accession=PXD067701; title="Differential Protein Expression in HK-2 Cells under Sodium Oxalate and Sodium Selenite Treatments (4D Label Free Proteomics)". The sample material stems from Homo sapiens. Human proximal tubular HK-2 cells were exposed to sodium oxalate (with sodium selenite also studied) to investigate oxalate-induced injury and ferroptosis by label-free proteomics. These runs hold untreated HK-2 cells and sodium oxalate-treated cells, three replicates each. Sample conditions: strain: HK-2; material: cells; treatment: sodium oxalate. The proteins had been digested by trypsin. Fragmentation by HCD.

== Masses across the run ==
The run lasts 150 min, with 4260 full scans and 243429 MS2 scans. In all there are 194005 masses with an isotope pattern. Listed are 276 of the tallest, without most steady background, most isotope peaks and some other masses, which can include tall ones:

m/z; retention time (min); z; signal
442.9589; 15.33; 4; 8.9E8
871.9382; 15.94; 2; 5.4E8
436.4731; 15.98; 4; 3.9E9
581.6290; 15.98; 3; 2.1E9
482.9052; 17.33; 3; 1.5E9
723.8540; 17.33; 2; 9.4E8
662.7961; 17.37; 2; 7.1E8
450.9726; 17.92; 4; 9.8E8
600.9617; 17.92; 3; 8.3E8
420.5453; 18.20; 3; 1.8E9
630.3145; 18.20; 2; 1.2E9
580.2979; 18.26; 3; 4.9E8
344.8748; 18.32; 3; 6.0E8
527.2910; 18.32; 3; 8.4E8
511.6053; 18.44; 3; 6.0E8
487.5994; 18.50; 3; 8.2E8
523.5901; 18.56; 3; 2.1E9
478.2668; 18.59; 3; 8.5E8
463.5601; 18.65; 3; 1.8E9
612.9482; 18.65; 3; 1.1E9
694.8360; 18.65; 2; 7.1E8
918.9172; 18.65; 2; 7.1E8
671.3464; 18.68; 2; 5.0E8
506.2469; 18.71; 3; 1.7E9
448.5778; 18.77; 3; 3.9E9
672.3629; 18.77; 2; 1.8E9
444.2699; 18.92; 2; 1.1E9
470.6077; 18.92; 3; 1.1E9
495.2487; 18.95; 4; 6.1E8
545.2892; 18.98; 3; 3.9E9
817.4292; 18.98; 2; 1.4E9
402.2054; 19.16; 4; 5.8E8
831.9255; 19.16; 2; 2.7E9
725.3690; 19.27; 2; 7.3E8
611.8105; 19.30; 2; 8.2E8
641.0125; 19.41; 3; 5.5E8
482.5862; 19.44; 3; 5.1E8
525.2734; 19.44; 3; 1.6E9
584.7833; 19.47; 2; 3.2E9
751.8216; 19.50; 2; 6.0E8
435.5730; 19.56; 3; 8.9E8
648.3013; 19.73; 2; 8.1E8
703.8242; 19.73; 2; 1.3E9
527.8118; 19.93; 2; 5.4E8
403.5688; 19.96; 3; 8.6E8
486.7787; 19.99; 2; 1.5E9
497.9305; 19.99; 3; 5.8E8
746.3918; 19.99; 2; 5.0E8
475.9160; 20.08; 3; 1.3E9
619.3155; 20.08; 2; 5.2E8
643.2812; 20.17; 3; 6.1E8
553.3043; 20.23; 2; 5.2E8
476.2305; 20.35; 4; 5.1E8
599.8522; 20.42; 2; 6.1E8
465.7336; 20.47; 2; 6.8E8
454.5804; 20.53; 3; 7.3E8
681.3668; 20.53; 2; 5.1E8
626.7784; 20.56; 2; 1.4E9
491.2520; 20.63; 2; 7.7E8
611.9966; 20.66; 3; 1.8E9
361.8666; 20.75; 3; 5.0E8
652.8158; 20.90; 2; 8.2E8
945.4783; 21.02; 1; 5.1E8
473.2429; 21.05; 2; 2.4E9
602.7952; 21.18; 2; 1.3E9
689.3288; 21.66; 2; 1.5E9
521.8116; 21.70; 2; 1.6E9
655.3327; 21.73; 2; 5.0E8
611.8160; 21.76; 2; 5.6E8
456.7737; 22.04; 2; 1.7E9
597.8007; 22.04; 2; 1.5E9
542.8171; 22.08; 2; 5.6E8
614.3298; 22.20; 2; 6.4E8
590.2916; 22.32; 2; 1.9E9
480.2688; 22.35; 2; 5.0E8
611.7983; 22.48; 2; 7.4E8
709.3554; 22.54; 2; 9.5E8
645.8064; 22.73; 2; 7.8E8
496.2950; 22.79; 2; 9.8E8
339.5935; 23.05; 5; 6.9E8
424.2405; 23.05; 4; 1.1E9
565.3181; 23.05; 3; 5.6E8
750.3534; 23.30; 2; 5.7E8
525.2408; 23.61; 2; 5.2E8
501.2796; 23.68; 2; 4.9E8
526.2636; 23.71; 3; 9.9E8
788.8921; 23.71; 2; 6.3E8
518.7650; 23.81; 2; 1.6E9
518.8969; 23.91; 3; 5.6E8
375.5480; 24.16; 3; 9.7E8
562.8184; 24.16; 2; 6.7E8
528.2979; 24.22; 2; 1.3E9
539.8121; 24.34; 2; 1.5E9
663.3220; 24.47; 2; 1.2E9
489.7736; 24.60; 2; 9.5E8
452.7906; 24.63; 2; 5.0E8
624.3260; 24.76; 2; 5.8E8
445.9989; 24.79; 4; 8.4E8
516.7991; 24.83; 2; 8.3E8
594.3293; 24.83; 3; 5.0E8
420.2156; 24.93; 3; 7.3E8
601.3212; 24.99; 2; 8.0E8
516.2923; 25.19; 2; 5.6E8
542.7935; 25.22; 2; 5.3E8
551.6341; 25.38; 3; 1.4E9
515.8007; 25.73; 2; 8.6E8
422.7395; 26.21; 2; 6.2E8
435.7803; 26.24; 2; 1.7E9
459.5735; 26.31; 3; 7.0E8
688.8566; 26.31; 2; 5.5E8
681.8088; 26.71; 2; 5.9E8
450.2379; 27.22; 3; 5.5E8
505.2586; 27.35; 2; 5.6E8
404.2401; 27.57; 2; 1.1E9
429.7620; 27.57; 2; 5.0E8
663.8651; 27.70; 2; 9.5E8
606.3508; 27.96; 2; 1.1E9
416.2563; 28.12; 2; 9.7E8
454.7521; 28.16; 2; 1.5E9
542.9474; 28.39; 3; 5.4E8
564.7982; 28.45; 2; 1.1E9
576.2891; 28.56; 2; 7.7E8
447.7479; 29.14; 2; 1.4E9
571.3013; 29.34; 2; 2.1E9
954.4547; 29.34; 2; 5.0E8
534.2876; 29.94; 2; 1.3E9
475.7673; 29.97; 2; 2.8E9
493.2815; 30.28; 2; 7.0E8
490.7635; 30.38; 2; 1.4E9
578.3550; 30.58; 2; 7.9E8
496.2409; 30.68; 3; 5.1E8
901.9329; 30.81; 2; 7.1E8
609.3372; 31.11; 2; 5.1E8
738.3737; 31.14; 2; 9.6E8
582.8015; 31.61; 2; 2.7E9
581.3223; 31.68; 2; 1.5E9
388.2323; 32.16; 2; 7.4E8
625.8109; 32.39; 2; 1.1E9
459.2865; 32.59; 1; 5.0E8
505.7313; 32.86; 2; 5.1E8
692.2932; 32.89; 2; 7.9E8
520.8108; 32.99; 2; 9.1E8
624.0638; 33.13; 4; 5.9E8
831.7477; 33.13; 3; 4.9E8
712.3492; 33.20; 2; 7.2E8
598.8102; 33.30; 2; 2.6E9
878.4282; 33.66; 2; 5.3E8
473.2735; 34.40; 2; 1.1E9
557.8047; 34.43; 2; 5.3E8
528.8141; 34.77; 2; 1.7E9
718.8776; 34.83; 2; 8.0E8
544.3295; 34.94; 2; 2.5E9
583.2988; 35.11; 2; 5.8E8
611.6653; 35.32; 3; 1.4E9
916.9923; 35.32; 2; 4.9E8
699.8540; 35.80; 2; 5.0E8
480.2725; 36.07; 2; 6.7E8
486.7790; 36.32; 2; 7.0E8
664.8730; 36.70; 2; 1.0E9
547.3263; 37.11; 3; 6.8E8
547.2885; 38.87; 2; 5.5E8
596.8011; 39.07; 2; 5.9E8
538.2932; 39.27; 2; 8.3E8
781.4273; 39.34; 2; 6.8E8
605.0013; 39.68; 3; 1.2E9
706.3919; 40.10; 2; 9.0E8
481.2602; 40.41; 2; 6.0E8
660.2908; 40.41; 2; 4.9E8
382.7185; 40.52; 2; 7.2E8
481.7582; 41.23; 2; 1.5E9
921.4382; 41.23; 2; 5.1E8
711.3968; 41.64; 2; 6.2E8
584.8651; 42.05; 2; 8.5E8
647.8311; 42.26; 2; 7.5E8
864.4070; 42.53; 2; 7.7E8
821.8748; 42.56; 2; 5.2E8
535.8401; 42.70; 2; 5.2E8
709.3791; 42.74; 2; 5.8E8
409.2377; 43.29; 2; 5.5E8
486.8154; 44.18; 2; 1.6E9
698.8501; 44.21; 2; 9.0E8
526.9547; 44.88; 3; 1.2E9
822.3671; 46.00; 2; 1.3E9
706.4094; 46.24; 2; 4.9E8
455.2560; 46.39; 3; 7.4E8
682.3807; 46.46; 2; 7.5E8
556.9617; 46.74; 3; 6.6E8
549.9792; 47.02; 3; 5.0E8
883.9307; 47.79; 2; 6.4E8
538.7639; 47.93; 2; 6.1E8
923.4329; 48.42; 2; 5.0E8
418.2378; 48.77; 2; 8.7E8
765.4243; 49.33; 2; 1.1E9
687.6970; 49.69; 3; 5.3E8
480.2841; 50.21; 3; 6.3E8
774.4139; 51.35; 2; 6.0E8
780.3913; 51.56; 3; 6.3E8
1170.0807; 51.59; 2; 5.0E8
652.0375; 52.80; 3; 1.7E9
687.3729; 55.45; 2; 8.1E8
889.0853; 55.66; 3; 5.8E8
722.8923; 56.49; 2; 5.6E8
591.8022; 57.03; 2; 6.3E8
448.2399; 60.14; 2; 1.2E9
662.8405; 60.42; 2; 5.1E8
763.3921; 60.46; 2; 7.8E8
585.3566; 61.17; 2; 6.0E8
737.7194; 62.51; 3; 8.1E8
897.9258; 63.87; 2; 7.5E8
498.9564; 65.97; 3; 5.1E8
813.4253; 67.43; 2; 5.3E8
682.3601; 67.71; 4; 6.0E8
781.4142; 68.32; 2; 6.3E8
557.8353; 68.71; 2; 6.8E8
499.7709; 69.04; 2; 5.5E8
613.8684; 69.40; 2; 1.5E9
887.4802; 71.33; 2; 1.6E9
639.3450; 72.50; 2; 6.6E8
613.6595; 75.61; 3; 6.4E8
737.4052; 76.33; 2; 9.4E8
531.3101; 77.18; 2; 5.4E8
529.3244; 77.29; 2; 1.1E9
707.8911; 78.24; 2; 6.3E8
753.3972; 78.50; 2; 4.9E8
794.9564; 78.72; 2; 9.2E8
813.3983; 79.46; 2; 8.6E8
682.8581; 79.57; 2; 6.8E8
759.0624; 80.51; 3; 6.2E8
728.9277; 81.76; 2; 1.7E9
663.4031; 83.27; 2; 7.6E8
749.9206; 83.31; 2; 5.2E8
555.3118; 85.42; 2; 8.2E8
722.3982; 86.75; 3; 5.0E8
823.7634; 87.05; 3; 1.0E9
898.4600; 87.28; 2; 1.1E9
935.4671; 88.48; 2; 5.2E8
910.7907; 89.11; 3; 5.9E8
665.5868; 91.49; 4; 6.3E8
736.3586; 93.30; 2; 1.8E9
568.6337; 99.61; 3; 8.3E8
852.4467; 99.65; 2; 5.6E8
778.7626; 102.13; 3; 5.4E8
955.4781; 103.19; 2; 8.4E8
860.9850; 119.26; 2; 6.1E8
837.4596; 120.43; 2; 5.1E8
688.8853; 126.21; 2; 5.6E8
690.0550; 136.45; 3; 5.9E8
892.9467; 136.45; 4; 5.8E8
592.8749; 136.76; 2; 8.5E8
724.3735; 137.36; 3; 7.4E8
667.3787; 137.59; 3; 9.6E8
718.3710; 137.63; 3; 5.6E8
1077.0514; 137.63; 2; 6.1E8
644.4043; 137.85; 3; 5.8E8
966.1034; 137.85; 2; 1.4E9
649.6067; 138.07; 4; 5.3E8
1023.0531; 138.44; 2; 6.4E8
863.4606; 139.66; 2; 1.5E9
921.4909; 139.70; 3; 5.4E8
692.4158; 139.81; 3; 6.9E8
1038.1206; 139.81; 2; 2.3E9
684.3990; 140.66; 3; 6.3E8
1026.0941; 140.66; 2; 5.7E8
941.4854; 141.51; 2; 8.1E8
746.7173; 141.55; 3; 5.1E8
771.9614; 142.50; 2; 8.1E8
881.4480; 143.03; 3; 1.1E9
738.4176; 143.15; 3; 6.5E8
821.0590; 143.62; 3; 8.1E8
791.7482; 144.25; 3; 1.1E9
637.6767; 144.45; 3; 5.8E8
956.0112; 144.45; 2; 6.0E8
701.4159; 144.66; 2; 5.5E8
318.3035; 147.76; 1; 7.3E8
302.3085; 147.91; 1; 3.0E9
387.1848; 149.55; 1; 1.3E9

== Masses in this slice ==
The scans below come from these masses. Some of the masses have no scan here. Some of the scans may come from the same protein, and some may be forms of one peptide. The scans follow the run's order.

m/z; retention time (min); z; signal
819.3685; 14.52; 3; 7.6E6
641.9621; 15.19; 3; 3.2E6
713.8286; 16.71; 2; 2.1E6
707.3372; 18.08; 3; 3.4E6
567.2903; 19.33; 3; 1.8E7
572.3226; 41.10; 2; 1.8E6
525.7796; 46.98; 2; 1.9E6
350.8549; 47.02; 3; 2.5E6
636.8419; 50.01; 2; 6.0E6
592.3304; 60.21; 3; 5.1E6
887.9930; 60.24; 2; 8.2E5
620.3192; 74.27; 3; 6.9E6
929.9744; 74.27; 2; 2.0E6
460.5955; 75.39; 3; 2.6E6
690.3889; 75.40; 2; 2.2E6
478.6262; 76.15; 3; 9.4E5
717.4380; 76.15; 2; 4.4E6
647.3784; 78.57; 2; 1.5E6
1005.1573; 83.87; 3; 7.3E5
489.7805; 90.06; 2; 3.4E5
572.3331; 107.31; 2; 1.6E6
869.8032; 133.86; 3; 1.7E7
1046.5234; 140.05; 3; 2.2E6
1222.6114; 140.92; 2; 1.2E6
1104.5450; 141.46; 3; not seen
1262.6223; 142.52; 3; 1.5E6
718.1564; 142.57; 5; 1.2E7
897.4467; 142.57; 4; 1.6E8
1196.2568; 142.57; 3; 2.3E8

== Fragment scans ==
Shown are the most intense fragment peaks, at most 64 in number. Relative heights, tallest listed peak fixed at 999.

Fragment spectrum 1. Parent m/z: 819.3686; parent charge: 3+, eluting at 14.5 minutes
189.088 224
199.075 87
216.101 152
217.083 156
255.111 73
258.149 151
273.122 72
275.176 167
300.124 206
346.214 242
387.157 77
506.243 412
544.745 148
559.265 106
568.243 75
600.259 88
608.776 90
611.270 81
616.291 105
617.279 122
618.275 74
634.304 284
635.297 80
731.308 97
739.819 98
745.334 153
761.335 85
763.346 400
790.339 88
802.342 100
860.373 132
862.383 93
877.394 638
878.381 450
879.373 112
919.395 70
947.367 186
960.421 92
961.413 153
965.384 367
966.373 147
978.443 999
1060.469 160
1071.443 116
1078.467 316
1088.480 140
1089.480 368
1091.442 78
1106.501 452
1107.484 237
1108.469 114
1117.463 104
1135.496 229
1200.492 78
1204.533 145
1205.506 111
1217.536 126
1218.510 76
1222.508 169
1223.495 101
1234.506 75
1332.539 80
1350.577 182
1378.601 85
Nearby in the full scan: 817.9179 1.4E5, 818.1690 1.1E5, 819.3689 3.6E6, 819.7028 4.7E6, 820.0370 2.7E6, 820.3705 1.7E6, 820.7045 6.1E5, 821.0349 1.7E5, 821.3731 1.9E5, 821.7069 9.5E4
Best candidate: DTTSDKDDSLGSQQTNEQC[Carbamidomethyl]AQK
Confidence in the match: 0.99
Competing matches: none
From: Nuclear autoantigen Sp-100 (SP100, P23497)
Fragment ions:
y8 978.443
y7 877.394
y9 1106.501
y4 506.243
y6 763.346
y9-NH3 1089.480
b9 965.384
b10 1078.467
y5 634.304
y3 346.214
a11 1107.484
b11 1135.496
a2 189.088
b3-H2O 300.124
b9-H2O 947.367
b13 1350.577
b12 1222.508
y2 275.176
b10-H2O 1060.469
b2 217.083
y8-NH3 961.413
y6-H2O 745.334
internal-SQ 216.101
y2-NH3 258.149
y9-H2O²⁺ 544.745
y9-H2O 1088.480
y7-NH3 860.373
y10-NH3 1217.536
y5-NH3 617.279
b12-NH3 1205.506
b11-H2O 1117.463
b14²⁺ 739.819
b14-NH3²⁺ 731.308
y8-H2O 960.421
y10-H2O²⁺ 608.776
b15²⁺ 790.339
b2-H2O 199.075
y12 1378.601
b13-H2O 1332.539
b20²⁺ 1091.442
b4-H2O 387.157
b11²⁺ 568.243
internal-GSQ-H2O 255.111
internal-GSQ 273.122

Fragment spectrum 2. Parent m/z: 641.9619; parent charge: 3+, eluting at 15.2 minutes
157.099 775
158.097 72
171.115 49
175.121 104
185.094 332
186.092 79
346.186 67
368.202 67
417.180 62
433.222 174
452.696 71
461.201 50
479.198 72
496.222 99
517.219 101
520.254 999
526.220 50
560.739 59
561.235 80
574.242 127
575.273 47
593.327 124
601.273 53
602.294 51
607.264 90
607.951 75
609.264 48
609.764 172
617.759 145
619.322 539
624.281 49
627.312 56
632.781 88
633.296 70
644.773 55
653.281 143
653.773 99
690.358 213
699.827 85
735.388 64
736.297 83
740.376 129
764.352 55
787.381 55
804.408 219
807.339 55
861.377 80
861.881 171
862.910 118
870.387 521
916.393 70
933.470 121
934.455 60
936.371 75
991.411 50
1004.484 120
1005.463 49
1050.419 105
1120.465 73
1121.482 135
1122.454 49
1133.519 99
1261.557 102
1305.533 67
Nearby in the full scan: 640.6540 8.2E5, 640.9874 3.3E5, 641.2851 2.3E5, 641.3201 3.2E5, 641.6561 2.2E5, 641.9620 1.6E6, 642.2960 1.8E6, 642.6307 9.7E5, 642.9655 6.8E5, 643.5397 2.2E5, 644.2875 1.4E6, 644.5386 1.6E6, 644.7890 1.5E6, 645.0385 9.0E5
Best candidate: SPPDEHQEAENAVSSGNR
Confidence in the match: 0.99
Competing matches: none
From: Nucleolar and spindle-associated protein 1 (NUSAP1, Q9BXS6)
Fragment ions:
y5 520.254
a2 157.099
y6 619.322
y16²⁺ 870.387
b2 185.094
y8 804.408
y7 690.358
y4 433.222
y16-NH3²⁺ 861.881
b11²⁺ 617.759
b12²⁺ 653.281
y10 1004.484
y1 175.121
b9²⁺ 496.222
y11 1133.519
y13²⁺ 699.827
internal-PDEHQE 736.297
y16-H2O²⁺ 861.377
b10 1120.465
b12 1305.533
y3 346.186
b10²⁺ 560.739
y8-NH3 787.381
b12-NH3²⁺ 644.773
y14²⁺ 764.352
y6-NH3 602.294
b9 991.411
b5 526.220
internal-AV 171.115

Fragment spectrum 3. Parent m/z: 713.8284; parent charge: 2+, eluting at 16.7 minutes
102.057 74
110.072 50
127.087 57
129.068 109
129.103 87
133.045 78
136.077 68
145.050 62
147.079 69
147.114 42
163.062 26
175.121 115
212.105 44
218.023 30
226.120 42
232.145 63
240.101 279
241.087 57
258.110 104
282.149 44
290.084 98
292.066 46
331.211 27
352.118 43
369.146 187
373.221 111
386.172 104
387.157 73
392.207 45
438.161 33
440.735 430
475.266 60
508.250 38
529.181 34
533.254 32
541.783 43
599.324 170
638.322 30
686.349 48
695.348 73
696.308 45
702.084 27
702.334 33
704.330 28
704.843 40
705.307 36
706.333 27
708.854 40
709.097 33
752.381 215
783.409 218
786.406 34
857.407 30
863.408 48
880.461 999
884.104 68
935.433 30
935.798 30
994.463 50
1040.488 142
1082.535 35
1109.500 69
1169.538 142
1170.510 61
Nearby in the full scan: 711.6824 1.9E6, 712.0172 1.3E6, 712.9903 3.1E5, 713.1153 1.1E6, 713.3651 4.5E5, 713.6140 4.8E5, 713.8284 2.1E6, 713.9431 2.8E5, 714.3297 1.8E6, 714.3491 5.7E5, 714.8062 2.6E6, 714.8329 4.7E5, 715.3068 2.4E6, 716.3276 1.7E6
Best candidate: EQEC[Carbamidomethyl]PPSPEPTR
Confidence in the match: 0.99
Competing matches: none
From: Ras-related protein R-Ras2 (RRAS2, P62070)
Fragment ions:
y8 880.461
y8²⁺ 440.735
b2-H2O 240.101
y7 783.409
b3-H2O 369.146
y5 599.324
y10 1169.538
y9 1040.488
y1 175.121
y3 373.221
b2 258.110
internal-EC[Carbamidomethyl] 290.084
immonium C(cam) 133.045
a1 102.057
b3 387.157
b2-NH3 241.087
y6 686.349
y7²⁺ 392.207
internal-PPS 282.149
precursor-NH3²⁺ 705.307
b4-H2O 529.181

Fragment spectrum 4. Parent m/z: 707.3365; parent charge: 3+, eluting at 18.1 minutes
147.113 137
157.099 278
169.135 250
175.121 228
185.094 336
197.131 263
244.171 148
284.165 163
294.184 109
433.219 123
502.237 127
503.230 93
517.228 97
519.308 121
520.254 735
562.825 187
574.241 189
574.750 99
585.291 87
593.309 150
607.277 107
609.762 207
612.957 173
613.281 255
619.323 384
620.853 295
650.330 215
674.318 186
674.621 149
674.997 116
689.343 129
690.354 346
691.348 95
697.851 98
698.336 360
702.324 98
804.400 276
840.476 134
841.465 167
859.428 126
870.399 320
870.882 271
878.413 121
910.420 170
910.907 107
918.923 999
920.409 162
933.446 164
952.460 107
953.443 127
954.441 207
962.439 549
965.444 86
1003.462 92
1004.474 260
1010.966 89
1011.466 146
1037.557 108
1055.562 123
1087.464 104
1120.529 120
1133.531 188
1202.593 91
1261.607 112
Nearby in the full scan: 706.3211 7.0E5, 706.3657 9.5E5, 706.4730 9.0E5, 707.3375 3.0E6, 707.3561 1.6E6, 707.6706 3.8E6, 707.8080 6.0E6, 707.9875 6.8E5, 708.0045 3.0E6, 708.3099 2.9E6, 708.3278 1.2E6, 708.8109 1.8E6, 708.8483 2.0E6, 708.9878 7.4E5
Compared with scan 2, the neutral mass is about 196.12 Da heavier. The peaks in common include scan 2's y4, y5, y6, y7, y8, y10, y11 and y16²⁺.
Best candidate: VPSPPDEHQEAENAVSSGNR
Confidence in the match: 0.99
Competing matches: none
From: Nucleolar and spindle-associated protein 1 (NUSAP1, Q9BXS6)
Fragment ions:
y17²⁺ 918.923
y5 520.254
y18²⁺ 962.439
y6 619.323
y7 690.354
internal-PS 185.094
y16²⁺ 870.399
internal-PS-CO 157.099
y8 804.400
b2 197.131
y10 1004.474
a2 169.135
y1 175.121
y11 1133.531
y17-NH3²⁺ 910.420
y9 933.446
b3 284.165
b6 593.309
y19²⁺ 13C 1011.466
y5-H2O 502.237
y18-H2O²⁺ 953.443
y4 433.219
y12 1261.607
y5-NH3 503.230
y19²⁺ 1010.966

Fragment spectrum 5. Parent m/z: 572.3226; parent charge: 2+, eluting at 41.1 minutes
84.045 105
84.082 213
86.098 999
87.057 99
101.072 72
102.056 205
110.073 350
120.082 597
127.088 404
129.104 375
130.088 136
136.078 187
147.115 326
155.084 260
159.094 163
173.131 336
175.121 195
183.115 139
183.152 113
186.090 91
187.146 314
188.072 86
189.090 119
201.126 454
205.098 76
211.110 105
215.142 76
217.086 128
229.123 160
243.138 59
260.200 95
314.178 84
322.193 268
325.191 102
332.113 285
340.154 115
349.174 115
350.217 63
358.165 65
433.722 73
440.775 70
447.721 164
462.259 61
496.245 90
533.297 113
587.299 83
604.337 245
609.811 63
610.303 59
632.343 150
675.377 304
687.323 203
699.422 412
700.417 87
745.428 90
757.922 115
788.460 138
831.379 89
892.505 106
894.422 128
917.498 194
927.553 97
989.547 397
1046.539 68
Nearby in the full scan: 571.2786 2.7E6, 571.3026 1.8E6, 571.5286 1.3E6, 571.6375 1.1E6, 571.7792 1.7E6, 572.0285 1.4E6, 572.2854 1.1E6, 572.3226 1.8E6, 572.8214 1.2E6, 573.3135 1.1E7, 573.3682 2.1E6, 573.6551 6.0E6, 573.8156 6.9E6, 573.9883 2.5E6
Best candidate: GPPFISEAAVR
Confidence in the match: 0.60
Competing matches: none
From: ER membrane protein complex subunit 6 (EMC6, Q9BV81), if the peptide is right
Fragment ions:
immonium L/I 86.098
immonium F 120.082
a2 127.088
y9 989.547
b2 155.084
immonium E 102.056
y1 175.121
y6 632.343
y8 892.505
immonium E-H2O 84.045
y7 745.428

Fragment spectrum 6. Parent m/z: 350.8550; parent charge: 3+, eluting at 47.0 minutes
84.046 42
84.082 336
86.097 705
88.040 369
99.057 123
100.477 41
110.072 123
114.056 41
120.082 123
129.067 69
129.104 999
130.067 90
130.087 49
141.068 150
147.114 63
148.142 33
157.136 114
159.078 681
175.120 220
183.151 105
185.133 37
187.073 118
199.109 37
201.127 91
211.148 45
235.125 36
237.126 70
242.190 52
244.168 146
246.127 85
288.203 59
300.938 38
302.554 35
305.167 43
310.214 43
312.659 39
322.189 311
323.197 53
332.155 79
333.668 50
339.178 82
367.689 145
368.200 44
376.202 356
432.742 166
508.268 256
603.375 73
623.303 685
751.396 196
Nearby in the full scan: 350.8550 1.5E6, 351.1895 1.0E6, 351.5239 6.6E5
Best candidate: DALKDWFR
Confidence in the match: 0.99
Competing matches: none
From: Eukaryotic translation initiation factor 5B (EIF5B, O60841)
Fragment ions:
immonium L/I 86.097
y4 623.303
a2 159.078
a1 88.040
y5²⁺ 376.202
immonium K-NH3 84.082
y2 322.189
y3 508.268
y1 175.120
y5 751.396
y6²⁺ 432.742
y5-NH3²⁺ 367.689
immonium F 120.082
b2 187.073
y3-NH3²⁺ 246.127
internal-LK 242.190
y2-NH3 305.167

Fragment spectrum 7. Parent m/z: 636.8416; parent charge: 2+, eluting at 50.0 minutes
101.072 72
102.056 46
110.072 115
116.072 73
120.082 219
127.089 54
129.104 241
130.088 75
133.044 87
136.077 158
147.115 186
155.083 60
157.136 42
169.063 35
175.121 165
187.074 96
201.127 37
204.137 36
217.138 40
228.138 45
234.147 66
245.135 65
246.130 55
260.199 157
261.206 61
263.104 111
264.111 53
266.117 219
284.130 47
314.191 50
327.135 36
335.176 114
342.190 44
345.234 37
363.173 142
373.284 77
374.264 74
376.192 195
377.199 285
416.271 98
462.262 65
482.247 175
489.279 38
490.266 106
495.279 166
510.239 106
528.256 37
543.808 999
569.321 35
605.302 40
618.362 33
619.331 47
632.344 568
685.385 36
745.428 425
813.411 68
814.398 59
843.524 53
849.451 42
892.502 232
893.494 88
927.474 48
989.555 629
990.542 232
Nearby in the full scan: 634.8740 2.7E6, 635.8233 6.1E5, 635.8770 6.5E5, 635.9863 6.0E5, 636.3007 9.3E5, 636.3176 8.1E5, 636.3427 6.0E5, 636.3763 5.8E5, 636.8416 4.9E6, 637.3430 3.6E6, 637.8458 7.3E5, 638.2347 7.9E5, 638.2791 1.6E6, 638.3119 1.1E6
Best candidate: EGPPFISEAAVR
Confidence in the match: 0.99
Competing matches: none
From: ER membrane protein complex subunit 6 (EMC6, Q9BV81)
Fragment ions:
y10²⁺ 543.808
y9 989.555
y6 632.344
y7 745.428
y8 892.502
b3-H2O 266.117
immonium F 120.082
y9²⁺ 495.279
y1 175.121
b4-H2O 363.173
b5-H2O 510.239
y4 416.271
b2 187.074
internal-GP 155.083
internal-GP-CO 127.089
b3 284.130
a1 102.056
b5 528.256
internal-IS 201.127
b2-H2O 169.063

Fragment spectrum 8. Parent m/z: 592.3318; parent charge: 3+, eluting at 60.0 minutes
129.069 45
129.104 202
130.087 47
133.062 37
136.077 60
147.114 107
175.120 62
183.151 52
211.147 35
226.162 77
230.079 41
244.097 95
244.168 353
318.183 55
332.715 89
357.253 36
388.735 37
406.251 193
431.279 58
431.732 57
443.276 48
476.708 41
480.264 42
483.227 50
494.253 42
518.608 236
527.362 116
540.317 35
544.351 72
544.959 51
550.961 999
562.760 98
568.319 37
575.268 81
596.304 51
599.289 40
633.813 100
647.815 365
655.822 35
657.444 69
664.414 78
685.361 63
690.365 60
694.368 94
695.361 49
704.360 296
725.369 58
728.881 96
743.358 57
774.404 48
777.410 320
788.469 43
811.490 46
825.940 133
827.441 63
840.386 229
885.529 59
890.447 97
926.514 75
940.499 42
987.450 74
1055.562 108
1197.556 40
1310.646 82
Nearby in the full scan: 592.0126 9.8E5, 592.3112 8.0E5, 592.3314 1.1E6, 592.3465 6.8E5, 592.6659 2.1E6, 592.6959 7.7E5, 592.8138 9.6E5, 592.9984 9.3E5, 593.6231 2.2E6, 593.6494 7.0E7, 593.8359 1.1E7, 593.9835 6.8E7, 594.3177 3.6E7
Best candidate: VKDRDEFPMILIGNK
Confidence in the match: 0.90
Competing matches: none
From: Ras-related protein R-Ras2 (RRAS2, P62070)
Fragment ions:
y1-H2O 129.104
y1 147.114
b7 890.447
y5 544.351
y6 657.444
y8 885.529
b6-H2O 725.369
y3 318.183
y8²⁺ 443.276
y13²⁺ 774.404
y1-NH3 130.087
y7 788.469
b8²⁺ 494.253
b2-NH3 211.147

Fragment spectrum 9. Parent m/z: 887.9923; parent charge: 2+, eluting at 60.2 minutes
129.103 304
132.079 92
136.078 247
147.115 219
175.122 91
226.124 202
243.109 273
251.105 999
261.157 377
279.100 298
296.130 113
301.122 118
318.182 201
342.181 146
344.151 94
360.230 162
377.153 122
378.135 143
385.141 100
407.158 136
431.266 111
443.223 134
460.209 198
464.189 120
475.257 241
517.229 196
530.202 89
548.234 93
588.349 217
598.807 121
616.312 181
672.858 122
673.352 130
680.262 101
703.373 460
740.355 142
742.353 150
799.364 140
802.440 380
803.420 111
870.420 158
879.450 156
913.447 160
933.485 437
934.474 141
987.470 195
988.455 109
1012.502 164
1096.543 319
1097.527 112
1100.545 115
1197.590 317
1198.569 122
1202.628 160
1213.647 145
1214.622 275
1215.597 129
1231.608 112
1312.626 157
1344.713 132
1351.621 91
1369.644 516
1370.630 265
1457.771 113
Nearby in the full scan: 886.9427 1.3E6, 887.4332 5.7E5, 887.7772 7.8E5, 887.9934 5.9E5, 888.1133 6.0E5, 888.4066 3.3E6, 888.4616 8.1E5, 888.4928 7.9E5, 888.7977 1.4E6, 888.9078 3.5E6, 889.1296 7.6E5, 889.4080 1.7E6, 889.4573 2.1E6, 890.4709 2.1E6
Best candidate: VKDRDEFPMILIGNK
Confidence in the match: 0.90
Competing matches: none
From: Ras-related protein R-Ras2 (RRAS2, P62070)
Fragment ions:
y2 261.157
y1-H2O 129.103
y1 147.115
y3 318.182
b8 987.470
b10²⁺ 616.312
precursor-NH3²⁺ 879.450
b11 1344.713
b11²⁺ 672.858
b9-H2O 1100.545
b12 1457.771
b10 1231.608
y4 431.266

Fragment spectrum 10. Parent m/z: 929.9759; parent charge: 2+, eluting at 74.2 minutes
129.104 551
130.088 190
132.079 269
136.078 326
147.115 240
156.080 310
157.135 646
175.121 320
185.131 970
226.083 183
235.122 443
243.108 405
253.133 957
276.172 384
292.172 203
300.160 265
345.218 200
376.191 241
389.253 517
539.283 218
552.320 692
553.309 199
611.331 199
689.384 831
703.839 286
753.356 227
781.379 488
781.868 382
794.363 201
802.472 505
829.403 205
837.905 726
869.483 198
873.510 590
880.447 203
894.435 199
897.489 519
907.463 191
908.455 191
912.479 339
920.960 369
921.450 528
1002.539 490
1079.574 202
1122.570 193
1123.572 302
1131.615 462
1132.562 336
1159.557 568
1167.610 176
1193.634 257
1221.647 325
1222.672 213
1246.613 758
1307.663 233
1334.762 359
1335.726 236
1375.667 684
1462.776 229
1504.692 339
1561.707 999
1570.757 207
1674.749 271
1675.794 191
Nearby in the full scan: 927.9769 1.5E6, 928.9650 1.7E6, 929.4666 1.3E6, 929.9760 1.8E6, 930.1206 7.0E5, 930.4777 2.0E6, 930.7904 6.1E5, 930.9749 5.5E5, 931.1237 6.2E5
Best candidate: ALLGEEDEEALHYLTR
Confidence in the match: 0.99
Competing matches: none
From: Protein SET (SET, Q01105)
Fragment ions:
y13 1561.707
b2 185.131
y5 689.384
y10 1246.613
y14²⁺ 837.905
y4 552.320
y11 1375.667
a2 157.135
y7 873.510
precursor-NH3²⁺ 921.450
y3 389.253
y6 802.472
y8 1002.539
y13²⁺ 781.379
y2 276.172
precursor-H2O²⁺ 920.960
y12 1504.692
immonium Y 136.078
y1 175.121
internal-LGE 300.160
y14-NH3²⁺ 829.403
y15²⁺ 894.435

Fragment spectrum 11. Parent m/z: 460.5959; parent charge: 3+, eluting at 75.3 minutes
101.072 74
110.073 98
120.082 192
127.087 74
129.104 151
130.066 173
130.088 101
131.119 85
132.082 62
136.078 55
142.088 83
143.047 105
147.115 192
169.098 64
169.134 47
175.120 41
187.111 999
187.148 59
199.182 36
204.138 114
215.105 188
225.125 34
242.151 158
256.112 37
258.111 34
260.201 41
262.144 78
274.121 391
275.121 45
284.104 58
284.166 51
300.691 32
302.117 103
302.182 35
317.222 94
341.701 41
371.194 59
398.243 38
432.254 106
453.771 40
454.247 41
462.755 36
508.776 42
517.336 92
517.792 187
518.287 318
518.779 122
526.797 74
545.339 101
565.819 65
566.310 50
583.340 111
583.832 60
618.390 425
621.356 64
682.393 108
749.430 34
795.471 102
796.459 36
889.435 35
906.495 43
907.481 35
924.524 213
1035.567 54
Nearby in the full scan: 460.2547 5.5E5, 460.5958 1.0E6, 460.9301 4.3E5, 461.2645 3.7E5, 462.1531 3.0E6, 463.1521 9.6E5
Best candidate: DVIQELHLGLDK
Confidence in the match: 0.99
Competing matches: none
From: SH3 domain-binding protein 4 (SH3BP4, Q9P0V3)
Fragment ions:
a2 187.111
y9-NH3²⁺ 518.287
y8 924.524
y1 147.115
b2 215.105
y9-H2O²⁺ 517.792
internal-IQ 242.151
y1-H2O 129.104
y10²⁺ 583.340
y6 682.393
y4 432.254
y7 795.471
y5 545.339
y1-NH3 130.088
immonium H 110.073
y2 262.144
immonium Q 101.072
y9²⁺ 526.797
internal-IQE 371.194
y9-NH3 1035.567
y6²⁺ 341.701
y8-NH3²⁺ 454.247
y7²⁺ 398.243
y8-NH3 907.481
internal-QE 258.111

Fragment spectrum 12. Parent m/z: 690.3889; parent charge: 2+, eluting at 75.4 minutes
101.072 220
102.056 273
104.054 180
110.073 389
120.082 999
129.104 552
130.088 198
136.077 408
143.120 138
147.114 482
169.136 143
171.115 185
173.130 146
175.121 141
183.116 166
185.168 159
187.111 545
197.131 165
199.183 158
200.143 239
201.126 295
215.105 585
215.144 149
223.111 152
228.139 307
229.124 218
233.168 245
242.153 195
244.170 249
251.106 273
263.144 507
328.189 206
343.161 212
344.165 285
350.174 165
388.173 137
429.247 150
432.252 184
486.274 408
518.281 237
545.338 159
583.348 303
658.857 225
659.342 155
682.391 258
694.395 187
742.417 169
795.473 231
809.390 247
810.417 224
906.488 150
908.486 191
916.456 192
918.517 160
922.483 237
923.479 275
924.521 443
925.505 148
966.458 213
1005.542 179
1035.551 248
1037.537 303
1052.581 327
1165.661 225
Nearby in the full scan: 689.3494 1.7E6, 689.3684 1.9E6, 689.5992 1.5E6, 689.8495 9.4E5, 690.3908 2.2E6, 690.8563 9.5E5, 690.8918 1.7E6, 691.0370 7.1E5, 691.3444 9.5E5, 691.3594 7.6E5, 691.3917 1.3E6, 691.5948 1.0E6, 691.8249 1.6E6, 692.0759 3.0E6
The same neutral mass as scan 11, in a different charge state and at about the same time. The peaks in common include scan 11's b2, y1, y4, y5, y6, y7, y8 and y10²⁺.
Best candidate: DVIQELHLGLDK
Confidence in the match: 0.99
Competing matches: none
From: SH3 domain-binding protein 4 (SH3BP4, Q9P0V3)
Fragment ions:
b2 215.105
y1-H2O 129.104
a2 187.111
y1 147.114
y8 924.521
immonium H 110.073
y9 1052.581
y10²⁺ 583.348
immonium E 102.056
y6 682.391
y9-NH3 1035.551
y9-NH3²⁺ 518.281
y7 795.473
y10 1165.661
immonium Q 101.072
b3 328.189
y1-NH3 130.088
y4 432.252
b9 1005.542
y5 545.338

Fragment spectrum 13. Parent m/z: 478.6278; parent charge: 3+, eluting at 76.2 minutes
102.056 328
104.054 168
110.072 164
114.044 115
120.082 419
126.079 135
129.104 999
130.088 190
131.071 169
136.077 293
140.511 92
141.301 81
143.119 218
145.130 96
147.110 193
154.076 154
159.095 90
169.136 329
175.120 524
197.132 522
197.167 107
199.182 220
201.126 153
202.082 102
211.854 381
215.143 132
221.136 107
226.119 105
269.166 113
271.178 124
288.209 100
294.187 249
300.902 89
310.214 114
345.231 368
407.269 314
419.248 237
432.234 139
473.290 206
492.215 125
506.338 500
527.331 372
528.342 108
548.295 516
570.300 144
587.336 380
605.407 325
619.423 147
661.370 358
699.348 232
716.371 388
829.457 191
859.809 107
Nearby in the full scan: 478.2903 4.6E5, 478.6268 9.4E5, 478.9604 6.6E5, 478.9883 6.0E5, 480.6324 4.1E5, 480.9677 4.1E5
Best candidate: VPPVIVLENQGLR
Confidence in the match: 0.99
Competing matches: none
From: ER membrane protein complex subunit 9 (EMC9, Q9Y3B6)
Fragment ions:
y1 175.120
b2 197.132
b5 506.338
y6 716.371
y5 587.336
y3 345.231
a2 169.136
immonium E 102.056
b6 605.407
internal-PPVI 407.269
b3 294.187
y6-NH3 699.348
y4 473.290
y7 829.457
internal-PPVIVL 619.423
y5-NH3 570.300
y2-NH3 271.178
internal-PVI 310.214
y2 288.209

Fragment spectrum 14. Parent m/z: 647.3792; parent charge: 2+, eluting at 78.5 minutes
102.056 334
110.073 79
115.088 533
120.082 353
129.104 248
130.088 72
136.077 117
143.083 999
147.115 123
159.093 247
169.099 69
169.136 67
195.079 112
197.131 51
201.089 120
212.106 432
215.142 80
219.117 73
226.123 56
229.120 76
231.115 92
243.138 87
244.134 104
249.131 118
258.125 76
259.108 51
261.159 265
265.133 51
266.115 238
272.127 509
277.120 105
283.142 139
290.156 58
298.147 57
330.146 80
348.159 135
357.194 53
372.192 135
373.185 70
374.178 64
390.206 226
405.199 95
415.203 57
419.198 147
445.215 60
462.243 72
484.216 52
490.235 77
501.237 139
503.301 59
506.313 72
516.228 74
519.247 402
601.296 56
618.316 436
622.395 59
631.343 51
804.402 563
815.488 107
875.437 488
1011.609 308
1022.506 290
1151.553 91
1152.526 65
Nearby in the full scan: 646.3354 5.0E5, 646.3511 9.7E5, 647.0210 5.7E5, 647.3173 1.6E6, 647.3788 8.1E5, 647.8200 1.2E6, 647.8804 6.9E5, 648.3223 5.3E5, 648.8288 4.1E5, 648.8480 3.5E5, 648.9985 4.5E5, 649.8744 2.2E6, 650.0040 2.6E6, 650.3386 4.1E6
Best candidate: NPAPVALQLWGK
Confidence in the match: 0.75
Competing matches: none
From: SH3 domain-binding protein 4 (SH3BP4, Q9P0V3), if the peptide is right
Fragment ions:
b2 212.106
y9 1011.609
y1-H2O 129.104
immonium W 159.093
b3-NH3 266.115
b3 283.142
y1 147.115
b2-NH3 195.079
y7 815.488
y1-NH3 130.088
b5-NH3 462.243
y9²⁺ 506.313
y4 503.301
b3-H2O 265.133

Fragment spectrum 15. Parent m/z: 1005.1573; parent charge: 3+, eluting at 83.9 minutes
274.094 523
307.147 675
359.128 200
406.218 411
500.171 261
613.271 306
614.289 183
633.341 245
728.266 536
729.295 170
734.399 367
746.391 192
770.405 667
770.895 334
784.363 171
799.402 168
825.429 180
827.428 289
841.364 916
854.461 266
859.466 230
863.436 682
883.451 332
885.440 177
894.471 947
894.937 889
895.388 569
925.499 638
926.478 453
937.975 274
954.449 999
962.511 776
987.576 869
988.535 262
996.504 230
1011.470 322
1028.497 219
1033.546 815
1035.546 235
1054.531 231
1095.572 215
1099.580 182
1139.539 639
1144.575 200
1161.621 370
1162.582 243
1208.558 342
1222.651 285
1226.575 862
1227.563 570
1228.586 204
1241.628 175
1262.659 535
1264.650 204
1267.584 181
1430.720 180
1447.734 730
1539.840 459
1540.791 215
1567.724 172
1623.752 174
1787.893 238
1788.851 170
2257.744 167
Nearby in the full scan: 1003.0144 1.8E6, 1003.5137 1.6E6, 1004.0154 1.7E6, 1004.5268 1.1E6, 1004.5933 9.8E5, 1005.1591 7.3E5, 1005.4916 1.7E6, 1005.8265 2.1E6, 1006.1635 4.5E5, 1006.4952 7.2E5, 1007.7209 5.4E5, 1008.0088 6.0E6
Best candidate: SC[Carbamidomethyl]HDLDLLGQSPGWGQTQAVETNIVC[Carbamidomethyl]K
Confidence in the match: 0.99
Competing matches: none
From: SH3 domain-binding protein 4 (SH3BP4, Q9P0V3)
Fragment ions:
b8 954.449
b7 841.364
b11 1226.575
y9 1033.546
y8 962.511
y13 1447.734
y7 863.436
y2 307.147
b10 1139.539
b6 728.266
y11 1262.659
y3 406.218
y10 1161.621
y6 734.399
b11-H2O 1208.558
b9 1011.470
y17²⁺ 937.975
b4 500.171
y5 633.341
y16 1787.893
y10-NH3 1144.575
y13-NH3 1430.720
y16-H2O²⁺ 885.440
b15 1623.752

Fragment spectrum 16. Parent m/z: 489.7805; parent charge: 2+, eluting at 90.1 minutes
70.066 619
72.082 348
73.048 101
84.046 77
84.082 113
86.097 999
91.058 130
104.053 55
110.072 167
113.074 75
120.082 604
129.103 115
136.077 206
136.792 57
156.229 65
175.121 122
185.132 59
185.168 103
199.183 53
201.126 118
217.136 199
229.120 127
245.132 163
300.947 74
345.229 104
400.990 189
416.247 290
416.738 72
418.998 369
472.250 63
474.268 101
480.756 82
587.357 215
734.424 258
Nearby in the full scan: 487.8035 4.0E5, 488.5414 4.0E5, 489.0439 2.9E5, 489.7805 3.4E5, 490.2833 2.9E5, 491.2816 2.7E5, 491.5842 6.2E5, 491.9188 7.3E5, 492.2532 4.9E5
Best candidate: FPFLEGLR
Confidence in the match: 0.99
Competing matches: none
From: Nuclear autoantigen Sp-100 (SP100, P23497) (or a close relative)
Fragment ions:
immonium L/I 86.097
immonium P 70.066
immonium F 120.082
y7²⁺ 416.247
y6 734.424
y5 587.357
a2 217.136
b2 245.132
y4-NH3²⁺ 229.120
y1 175.121
y3 345.229
y4 474.268
immonium E-H2O 84.046

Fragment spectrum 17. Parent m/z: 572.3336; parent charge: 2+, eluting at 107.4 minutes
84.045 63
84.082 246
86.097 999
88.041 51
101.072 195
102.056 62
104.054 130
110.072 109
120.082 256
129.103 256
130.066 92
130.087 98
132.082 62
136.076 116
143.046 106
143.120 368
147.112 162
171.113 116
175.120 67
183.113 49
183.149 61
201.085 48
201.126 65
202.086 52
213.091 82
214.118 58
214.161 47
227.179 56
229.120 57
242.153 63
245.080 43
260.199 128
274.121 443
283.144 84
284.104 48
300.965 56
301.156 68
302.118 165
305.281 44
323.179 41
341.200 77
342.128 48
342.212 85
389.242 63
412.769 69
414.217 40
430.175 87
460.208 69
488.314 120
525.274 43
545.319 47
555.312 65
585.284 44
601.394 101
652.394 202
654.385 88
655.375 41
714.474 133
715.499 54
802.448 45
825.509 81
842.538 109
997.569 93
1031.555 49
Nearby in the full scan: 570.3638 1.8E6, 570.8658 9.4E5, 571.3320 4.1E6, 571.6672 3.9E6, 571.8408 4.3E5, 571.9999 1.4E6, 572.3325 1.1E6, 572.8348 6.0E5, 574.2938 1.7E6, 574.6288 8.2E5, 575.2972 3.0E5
Best candidate: DWQLIVELK
Confidence in the match: 0.99
Competing matches: none
From: Eukaryotic translation initiation factor 5B (EIF5B, O60841)
Fragment ions:
immonium L/I 86.097
a2 274.121
y1-H2O 129.103
immonium K-NH3 84.082
immonium Q 101.072
b2 302.118
y1 147.112
y6 714.474
y2 260.199
y4 488.314
y7 842.538
y5 601.394
y1-NH3 130.087
b3 430.175
y7-NH3 825.509
y7-H2O²⁺ 412.769
immonium E-H2O 84.045
y3 389.242
immonium E 102.056
a1 88.041
b2-H2O 284.104

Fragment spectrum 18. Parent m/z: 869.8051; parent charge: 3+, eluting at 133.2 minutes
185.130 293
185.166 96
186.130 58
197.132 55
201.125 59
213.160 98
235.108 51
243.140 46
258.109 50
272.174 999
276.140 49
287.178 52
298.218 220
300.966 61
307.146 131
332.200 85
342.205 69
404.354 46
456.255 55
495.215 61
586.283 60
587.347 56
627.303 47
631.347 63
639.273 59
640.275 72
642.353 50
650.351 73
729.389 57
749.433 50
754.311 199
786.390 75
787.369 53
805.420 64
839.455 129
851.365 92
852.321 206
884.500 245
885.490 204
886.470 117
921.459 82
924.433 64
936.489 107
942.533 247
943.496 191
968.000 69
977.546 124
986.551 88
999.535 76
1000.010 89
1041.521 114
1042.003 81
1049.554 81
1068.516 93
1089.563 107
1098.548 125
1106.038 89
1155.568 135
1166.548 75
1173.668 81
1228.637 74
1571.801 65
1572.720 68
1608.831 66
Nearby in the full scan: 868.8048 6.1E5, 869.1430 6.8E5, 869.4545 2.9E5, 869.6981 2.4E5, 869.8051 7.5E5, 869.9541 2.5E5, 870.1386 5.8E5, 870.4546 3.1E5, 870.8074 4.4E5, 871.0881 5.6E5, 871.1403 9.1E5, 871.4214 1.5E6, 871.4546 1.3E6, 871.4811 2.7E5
Best candidate: AIIVEFAQQGLNAALFYENKDPR
Confidence in the match: 0.90
Competing matches: none
From: Eukaryotic translation initiation factor 5B (EIF5B, O60841)
Fragment ions:
y2 272.174
b2 185.130
b3 298.218
y20²⁺ 1155.568
y18²⁺ 1041.521
y8 1068.516
y19²⁺ 1106.038
internal-ALF 332.200
y7 921.459
y17²⁺ 968.000
internal-IVE 342.205

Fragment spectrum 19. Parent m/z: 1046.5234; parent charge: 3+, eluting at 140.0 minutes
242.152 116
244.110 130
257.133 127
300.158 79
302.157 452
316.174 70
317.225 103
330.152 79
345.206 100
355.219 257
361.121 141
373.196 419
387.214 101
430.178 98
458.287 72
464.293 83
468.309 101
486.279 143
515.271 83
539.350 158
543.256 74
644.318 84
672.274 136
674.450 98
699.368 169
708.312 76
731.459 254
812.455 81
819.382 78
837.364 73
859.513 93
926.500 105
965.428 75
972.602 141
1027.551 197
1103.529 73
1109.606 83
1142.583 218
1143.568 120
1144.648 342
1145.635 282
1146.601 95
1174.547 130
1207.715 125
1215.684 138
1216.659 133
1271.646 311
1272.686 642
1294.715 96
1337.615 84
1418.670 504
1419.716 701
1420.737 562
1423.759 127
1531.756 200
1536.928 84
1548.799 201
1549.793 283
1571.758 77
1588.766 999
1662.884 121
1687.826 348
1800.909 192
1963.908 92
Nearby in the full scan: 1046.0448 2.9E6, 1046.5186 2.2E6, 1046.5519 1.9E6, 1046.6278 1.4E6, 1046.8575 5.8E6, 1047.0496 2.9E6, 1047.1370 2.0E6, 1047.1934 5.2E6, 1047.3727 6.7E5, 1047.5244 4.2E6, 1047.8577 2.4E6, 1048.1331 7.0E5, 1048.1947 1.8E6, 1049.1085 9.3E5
Best candidate: AVMALQEAC[Carbamidomethyl]EAYLVGLFEDTNLC[Carbamidomethyl]AIHAK
Confidence in the match: 0.90
Competing matches: none
From: Histone H3.1 (H3C1, P68431)
Fragment ions:
y14 1588.766
y12 1418.670
b3 302.157
b4 373.196
y15 1687.826
y3 355.219
y10 1142.583
y13 1531.756
y9 1027.551
y16 1800.909
y6 699.368
b5 486.279
internal-EAC[Carbamidomethyl] 361.121
b11 1174.547
y8 926.500
b12 1337.615
y7 812.455
y14-NH3 1571.758
a5 458.287
internal-MAL 316.174

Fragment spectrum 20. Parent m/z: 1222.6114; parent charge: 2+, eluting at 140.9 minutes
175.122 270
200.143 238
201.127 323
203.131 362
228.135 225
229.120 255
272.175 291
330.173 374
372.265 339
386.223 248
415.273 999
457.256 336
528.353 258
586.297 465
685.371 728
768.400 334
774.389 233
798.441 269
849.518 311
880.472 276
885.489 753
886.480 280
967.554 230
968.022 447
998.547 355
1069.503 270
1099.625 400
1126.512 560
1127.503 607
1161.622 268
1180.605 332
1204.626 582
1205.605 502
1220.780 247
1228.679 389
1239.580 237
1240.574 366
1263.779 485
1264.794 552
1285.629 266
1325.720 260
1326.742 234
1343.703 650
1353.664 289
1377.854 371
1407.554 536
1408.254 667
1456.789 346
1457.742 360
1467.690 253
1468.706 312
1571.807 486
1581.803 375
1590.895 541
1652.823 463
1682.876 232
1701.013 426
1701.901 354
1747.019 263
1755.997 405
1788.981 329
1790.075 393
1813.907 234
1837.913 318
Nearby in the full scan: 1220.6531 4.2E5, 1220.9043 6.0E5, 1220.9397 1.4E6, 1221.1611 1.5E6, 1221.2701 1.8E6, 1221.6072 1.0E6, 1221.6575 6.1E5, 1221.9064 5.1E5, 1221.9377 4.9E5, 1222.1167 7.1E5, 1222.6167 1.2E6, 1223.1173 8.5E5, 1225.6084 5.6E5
Best candidate: SIEWDLEDLDETISIVEANPR
Confidence in the match: 0.99
Competing matches: none
From: Syntaxin-6 (STX6, O43752)
Fragment ions:
y8 885.489
y6 685.371
y12 1343.703
y14 1571.807
y5 586.297
y10 1099.625
y11 1228.679
b3 330.173
y9 998.547
y13 1456.789
y4 457.256
b2 201.127
y2 272.175
y1 175.122
y7 798.441
y3 386.223
y16 1813.907

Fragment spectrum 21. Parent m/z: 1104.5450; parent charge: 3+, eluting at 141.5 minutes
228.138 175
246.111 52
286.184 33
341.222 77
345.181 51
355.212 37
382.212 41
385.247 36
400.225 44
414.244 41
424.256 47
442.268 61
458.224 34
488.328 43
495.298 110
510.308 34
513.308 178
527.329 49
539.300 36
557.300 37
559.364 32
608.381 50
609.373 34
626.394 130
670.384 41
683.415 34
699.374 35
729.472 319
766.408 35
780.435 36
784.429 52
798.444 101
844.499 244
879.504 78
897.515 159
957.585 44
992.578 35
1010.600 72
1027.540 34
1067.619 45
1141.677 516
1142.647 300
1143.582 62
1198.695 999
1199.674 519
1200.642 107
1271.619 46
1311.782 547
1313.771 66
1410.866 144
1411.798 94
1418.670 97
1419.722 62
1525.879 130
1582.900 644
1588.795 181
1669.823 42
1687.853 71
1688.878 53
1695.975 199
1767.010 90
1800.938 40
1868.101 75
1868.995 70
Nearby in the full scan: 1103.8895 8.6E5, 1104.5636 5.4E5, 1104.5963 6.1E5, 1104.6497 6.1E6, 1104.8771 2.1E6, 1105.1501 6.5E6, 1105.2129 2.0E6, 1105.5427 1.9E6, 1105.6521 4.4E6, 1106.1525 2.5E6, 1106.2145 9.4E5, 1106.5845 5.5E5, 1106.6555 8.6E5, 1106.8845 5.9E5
Relative to scan 19, this peptide measures about 174.06 Da heavier. Recurring here: scan 19's y3, y6, y9, y12, y14, y15 and y16.
Best candidate: SSAVMALQEAC[Carbamidomethyl]EAYLVGLFEDTNLC[Carbamidomethyl]AIHAK
Confidence in the match: 0.90
Competing matches: none
From: Histone H3.1 (H3C1, P68431)
Fragment ions:
y14 1588.795
y12 1418.670
y15 1687.853
b3 246.111
b4 345.181
y11 1271.619
y15-H2O 1669.823
y16 1800.938
y3 355.212
y6 699.374
y9 1027.540

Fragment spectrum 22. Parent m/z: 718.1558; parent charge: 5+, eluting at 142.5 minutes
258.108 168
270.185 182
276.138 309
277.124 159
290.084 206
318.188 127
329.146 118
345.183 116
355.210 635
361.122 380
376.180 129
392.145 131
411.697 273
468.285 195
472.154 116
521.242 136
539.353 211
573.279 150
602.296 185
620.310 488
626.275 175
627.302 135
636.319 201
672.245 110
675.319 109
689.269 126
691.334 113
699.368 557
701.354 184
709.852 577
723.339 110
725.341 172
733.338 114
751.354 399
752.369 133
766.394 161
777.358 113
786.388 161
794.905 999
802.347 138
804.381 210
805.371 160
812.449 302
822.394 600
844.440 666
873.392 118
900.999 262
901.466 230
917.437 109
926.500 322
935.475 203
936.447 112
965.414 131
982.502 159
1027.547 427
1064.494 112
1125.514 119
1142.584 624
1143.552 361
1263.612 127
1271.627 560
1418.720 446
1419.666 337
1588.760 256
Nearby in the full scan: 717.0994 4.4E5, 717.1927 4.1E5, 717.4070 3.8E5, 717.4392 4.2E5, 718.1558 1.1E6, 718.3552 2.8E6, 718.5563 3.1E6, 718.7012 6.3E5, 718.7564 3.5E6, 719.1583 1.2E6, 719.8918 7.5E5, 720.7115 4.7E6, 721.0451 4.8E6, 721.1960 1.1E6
Compared with scan 21, the neutral mass is about 275.13 Da heavier. Recurring here: that scan's y3, y6, y9 and y11. Shifted by that mass: that scan's b3 to 521.242 (b5 here), b4 to 620.310 (b6 here).
Best candidate: FQSSAVMALQEAC[Carbamidomethyl]EAYLVGLFEDTNLC[Carbamidomethyl]AIHAK
Confidence in the match: 0.99
Competing matches: none
From: Histone H3.1 (H3C1, P68431)
Fragment ions:
y14²⁺ 794.905
y15²⁺ 844.440
y3 355.210
y10 1142.584
b8 822.394
y12²⁺ 709.852
y11 1271.627
y6 699.368
b6 620.310
y25²⁺ 1418.720
y9 1027.547
b7 751.354
internal-EAC[Carbamidomethyl] 361.122
y8 926.500
b2 276.138
y7 812.449
b8-H2O 804.381
internal-C[Carbamidomethyl]E 290.084
b9 935.475
y11²⁺ 636.319
b6-H2O 602.296
internal-LVG 270.185
y13²⁺ 766.394
y14-NH3²⁺ 786.388
b8-NH3 805.371
internal-FE 277.124
y17²⁺ 982.502
b5 521.242
y11-H2O²⁺ 627.302
b12 1263.612
internal-SSAV 345.183
b7-H2O 733.338

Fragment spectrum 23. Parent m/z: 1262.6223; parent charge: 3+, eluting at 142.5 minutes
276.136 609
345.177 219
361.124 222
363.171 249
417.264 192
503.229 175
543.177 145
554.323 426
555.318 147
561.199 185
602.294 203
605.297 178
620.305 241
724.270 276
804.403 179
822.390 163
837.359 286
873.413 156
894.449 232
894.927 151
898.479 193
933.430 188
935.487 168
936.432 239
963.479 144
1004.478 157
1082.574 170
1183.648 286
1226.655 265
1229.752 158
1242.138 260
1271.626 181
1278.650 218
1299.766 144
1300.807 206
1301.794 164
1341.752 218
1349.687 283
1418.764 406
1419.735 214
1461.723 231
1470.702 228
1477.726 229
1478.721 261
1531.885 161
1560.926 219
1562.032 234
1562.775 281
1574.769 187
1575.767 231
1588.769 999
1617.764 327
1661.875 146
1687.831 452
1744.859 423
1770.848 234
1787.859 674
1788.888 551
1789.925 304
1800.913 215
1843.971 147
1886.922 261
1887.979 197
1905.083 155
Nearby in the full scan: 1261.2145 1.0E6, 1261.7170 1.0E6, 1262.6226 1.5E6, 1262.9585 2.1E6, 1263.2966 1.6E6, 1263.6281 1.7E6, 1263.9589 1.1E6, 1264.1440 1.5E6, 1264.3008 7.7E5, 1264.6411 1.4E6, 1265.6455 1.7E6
Best candidate: FQSSAVMALQEAC[Carbamidomethyl]EAYLVGLFEDTNLC[Carbamidomethyl]AIHAK[Carbamyl]R
Confidence in the match: 0.30
Competing matches: none
From: Histone H3.1 (H3C1, P68431), if the peptide is right
Fragment ions:
y15 1787.859
b2 276.136
y4 554.323
y13 1617.764
y10 1226.655
y16 1886.922
b3 363.171
b6 620.305
y15-NH3 1770.848
y15²⁺ 894.449
y12 1470.702
internal-SSAV 345.177
b6-H2O 602.294
y7 898.479
y3 417.264
y27-H2O²⁺ 1574.769
b5-H2O 503.229
b9 935.487
b8 822.390

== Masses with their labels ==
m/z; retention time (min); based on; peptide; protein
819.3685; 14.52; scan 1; DTTSDKDDSLGSQQTNEQC[Carbamidomethyl]AQK; SP100
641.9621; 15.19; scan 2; SPPDEHQEAENAVSSGNR; NUSAP1
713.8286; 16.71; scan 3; EQEC[Carbamidomethyl]PPSPEPTR; RRAS2
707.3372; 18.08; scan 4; VPSPPDEHQEAENAVSSGNR; NUSAP1
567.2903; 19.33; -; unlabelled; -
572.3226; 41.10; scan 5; GPPFISEAAVR (uncertain); EMC6, if the peptide is right
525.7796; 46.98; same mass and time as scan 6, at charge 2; DALKDWFR; EIF5B
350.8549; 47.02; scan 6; DALKDWFR; EIF5B
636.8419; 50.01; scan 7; EGPPFISEAAVR; EMC6
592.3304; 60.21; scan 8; VKDRDEFPMILIGNK; RRAS2
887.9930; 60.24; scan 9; VKDRDEFPMILIGNK; RRAS2
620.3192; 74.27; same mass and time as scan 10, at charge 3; ALLGEEDEEALHYLTR; SET
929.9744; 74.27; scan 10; ALLGEEDEEALHYLTR; SET
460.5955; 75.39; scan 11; DVIQELHLGLDK; SH3BP4
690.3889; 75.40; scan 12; DVIQELHLGLDK; SH3BP4
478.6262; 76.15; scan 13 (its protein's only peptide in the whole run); VPPVIVLENQGLR; EMC9 (rests on one peptide)
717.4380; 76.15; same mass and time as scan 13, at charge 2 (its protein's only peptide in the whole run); VPPVIVLENQGLR; EMC9 (rests on one peptide)
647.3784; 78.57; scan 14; NPAPVALQLWGK (uncertain); SH3BP4, if the peptide is right
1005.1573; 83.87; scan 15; SC[Carbamidomethyl]HDLDLLGQSPGWGQTQAVETNIVC[Carbamidomethyl]K; SH3BP4
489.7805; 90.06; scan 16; FPFLEGLR; SP100 (or a close relative)
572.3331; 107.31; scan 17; DWQLIVELK; EIF5B
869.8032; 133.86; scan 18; AIIVEFAQQGLNAALFYENKDPR; EIF5B
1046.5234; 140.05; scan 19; AVMALQEAC[Carbamidomethyl]EAYLVGLFEDTNLC[Carbamidomethyl]AIHAK; H3C1
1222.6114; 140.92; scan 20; SIEWDLEDLDETISIVEANPR; STX6
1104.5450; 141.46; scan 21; SSAVMALQEAC[Carbamidomethyl]EAYLVGLFEDTNLC[Carbamidomethyl]AIHAK; H3C1
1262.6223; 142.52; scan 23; FQSSAVMALQEAC[Carbamidomethyl]EAYLVGLFEDTNLC[Carbamidomethyl]AIHAK[Carbamyl]R (only a guess); H3C1, if the peptide is right
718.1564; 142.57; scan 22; FQSSAVMALQEAC[Carbamidomethyl]EAYLVGLFEDTNLC[Carbamidomethyl]AIHAK; H3C1
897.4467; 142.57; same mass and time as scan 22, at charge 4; FQSSAVMALQEAC[Carbamidomethyl]EAYLVGLFEDTNLC[Carbamidomethyl]AIHAK; H3C1
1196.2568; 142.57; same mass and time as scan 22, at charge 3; FQSSAVMALQEAC[Carbamidomethyl]EAYLVGLFEDTNLC[Carbamidomethyl]AIHAK; H3C1

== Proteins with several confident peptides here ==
- Scans 1 and 16: 2 peptides of Nuclear autoantigen Sp-100 (SP100, P23497). These scans cover residues 72-79 and 220-241 of its 879 residues. 1 of the peptides could also come from a close relative.
- Scans 2 and 4: 2 peptides of Nucleolar and spindle-associated protein 1 (NUSAP1, Q9BXS6). These scans cover residues 133-152 of its 441 residues.
- Scans 3, 8 and 9: 2 peptides of Ras-related protein R-Ras2 (RRAS2, P62070). These scans cover residues 114-128 and 180-191 of its 204 residues.
- Scans 6, 17 and 18: 3 peptides of Eukaryotic translation initiation factor 5B (EIF5B, O60841). These scans cover residues 793-815, 1192-1199 and 1206-1214 of its 1220 residues.
- Scans 11, 12 and 15: 2 peptides of SH3 domain-binding protein 4 (SH3BP4, Q9P0V3). These scans cover residues 296-322 and 912-923 of its 963 residues. Scan 14 may belong here too.
- Scans 19, 21 and 22: 3 peptides of Histone H3.1 (H3C1, P68431). These scans cover residues 85-116 of its 136 residues. Scan 23 may belong here too.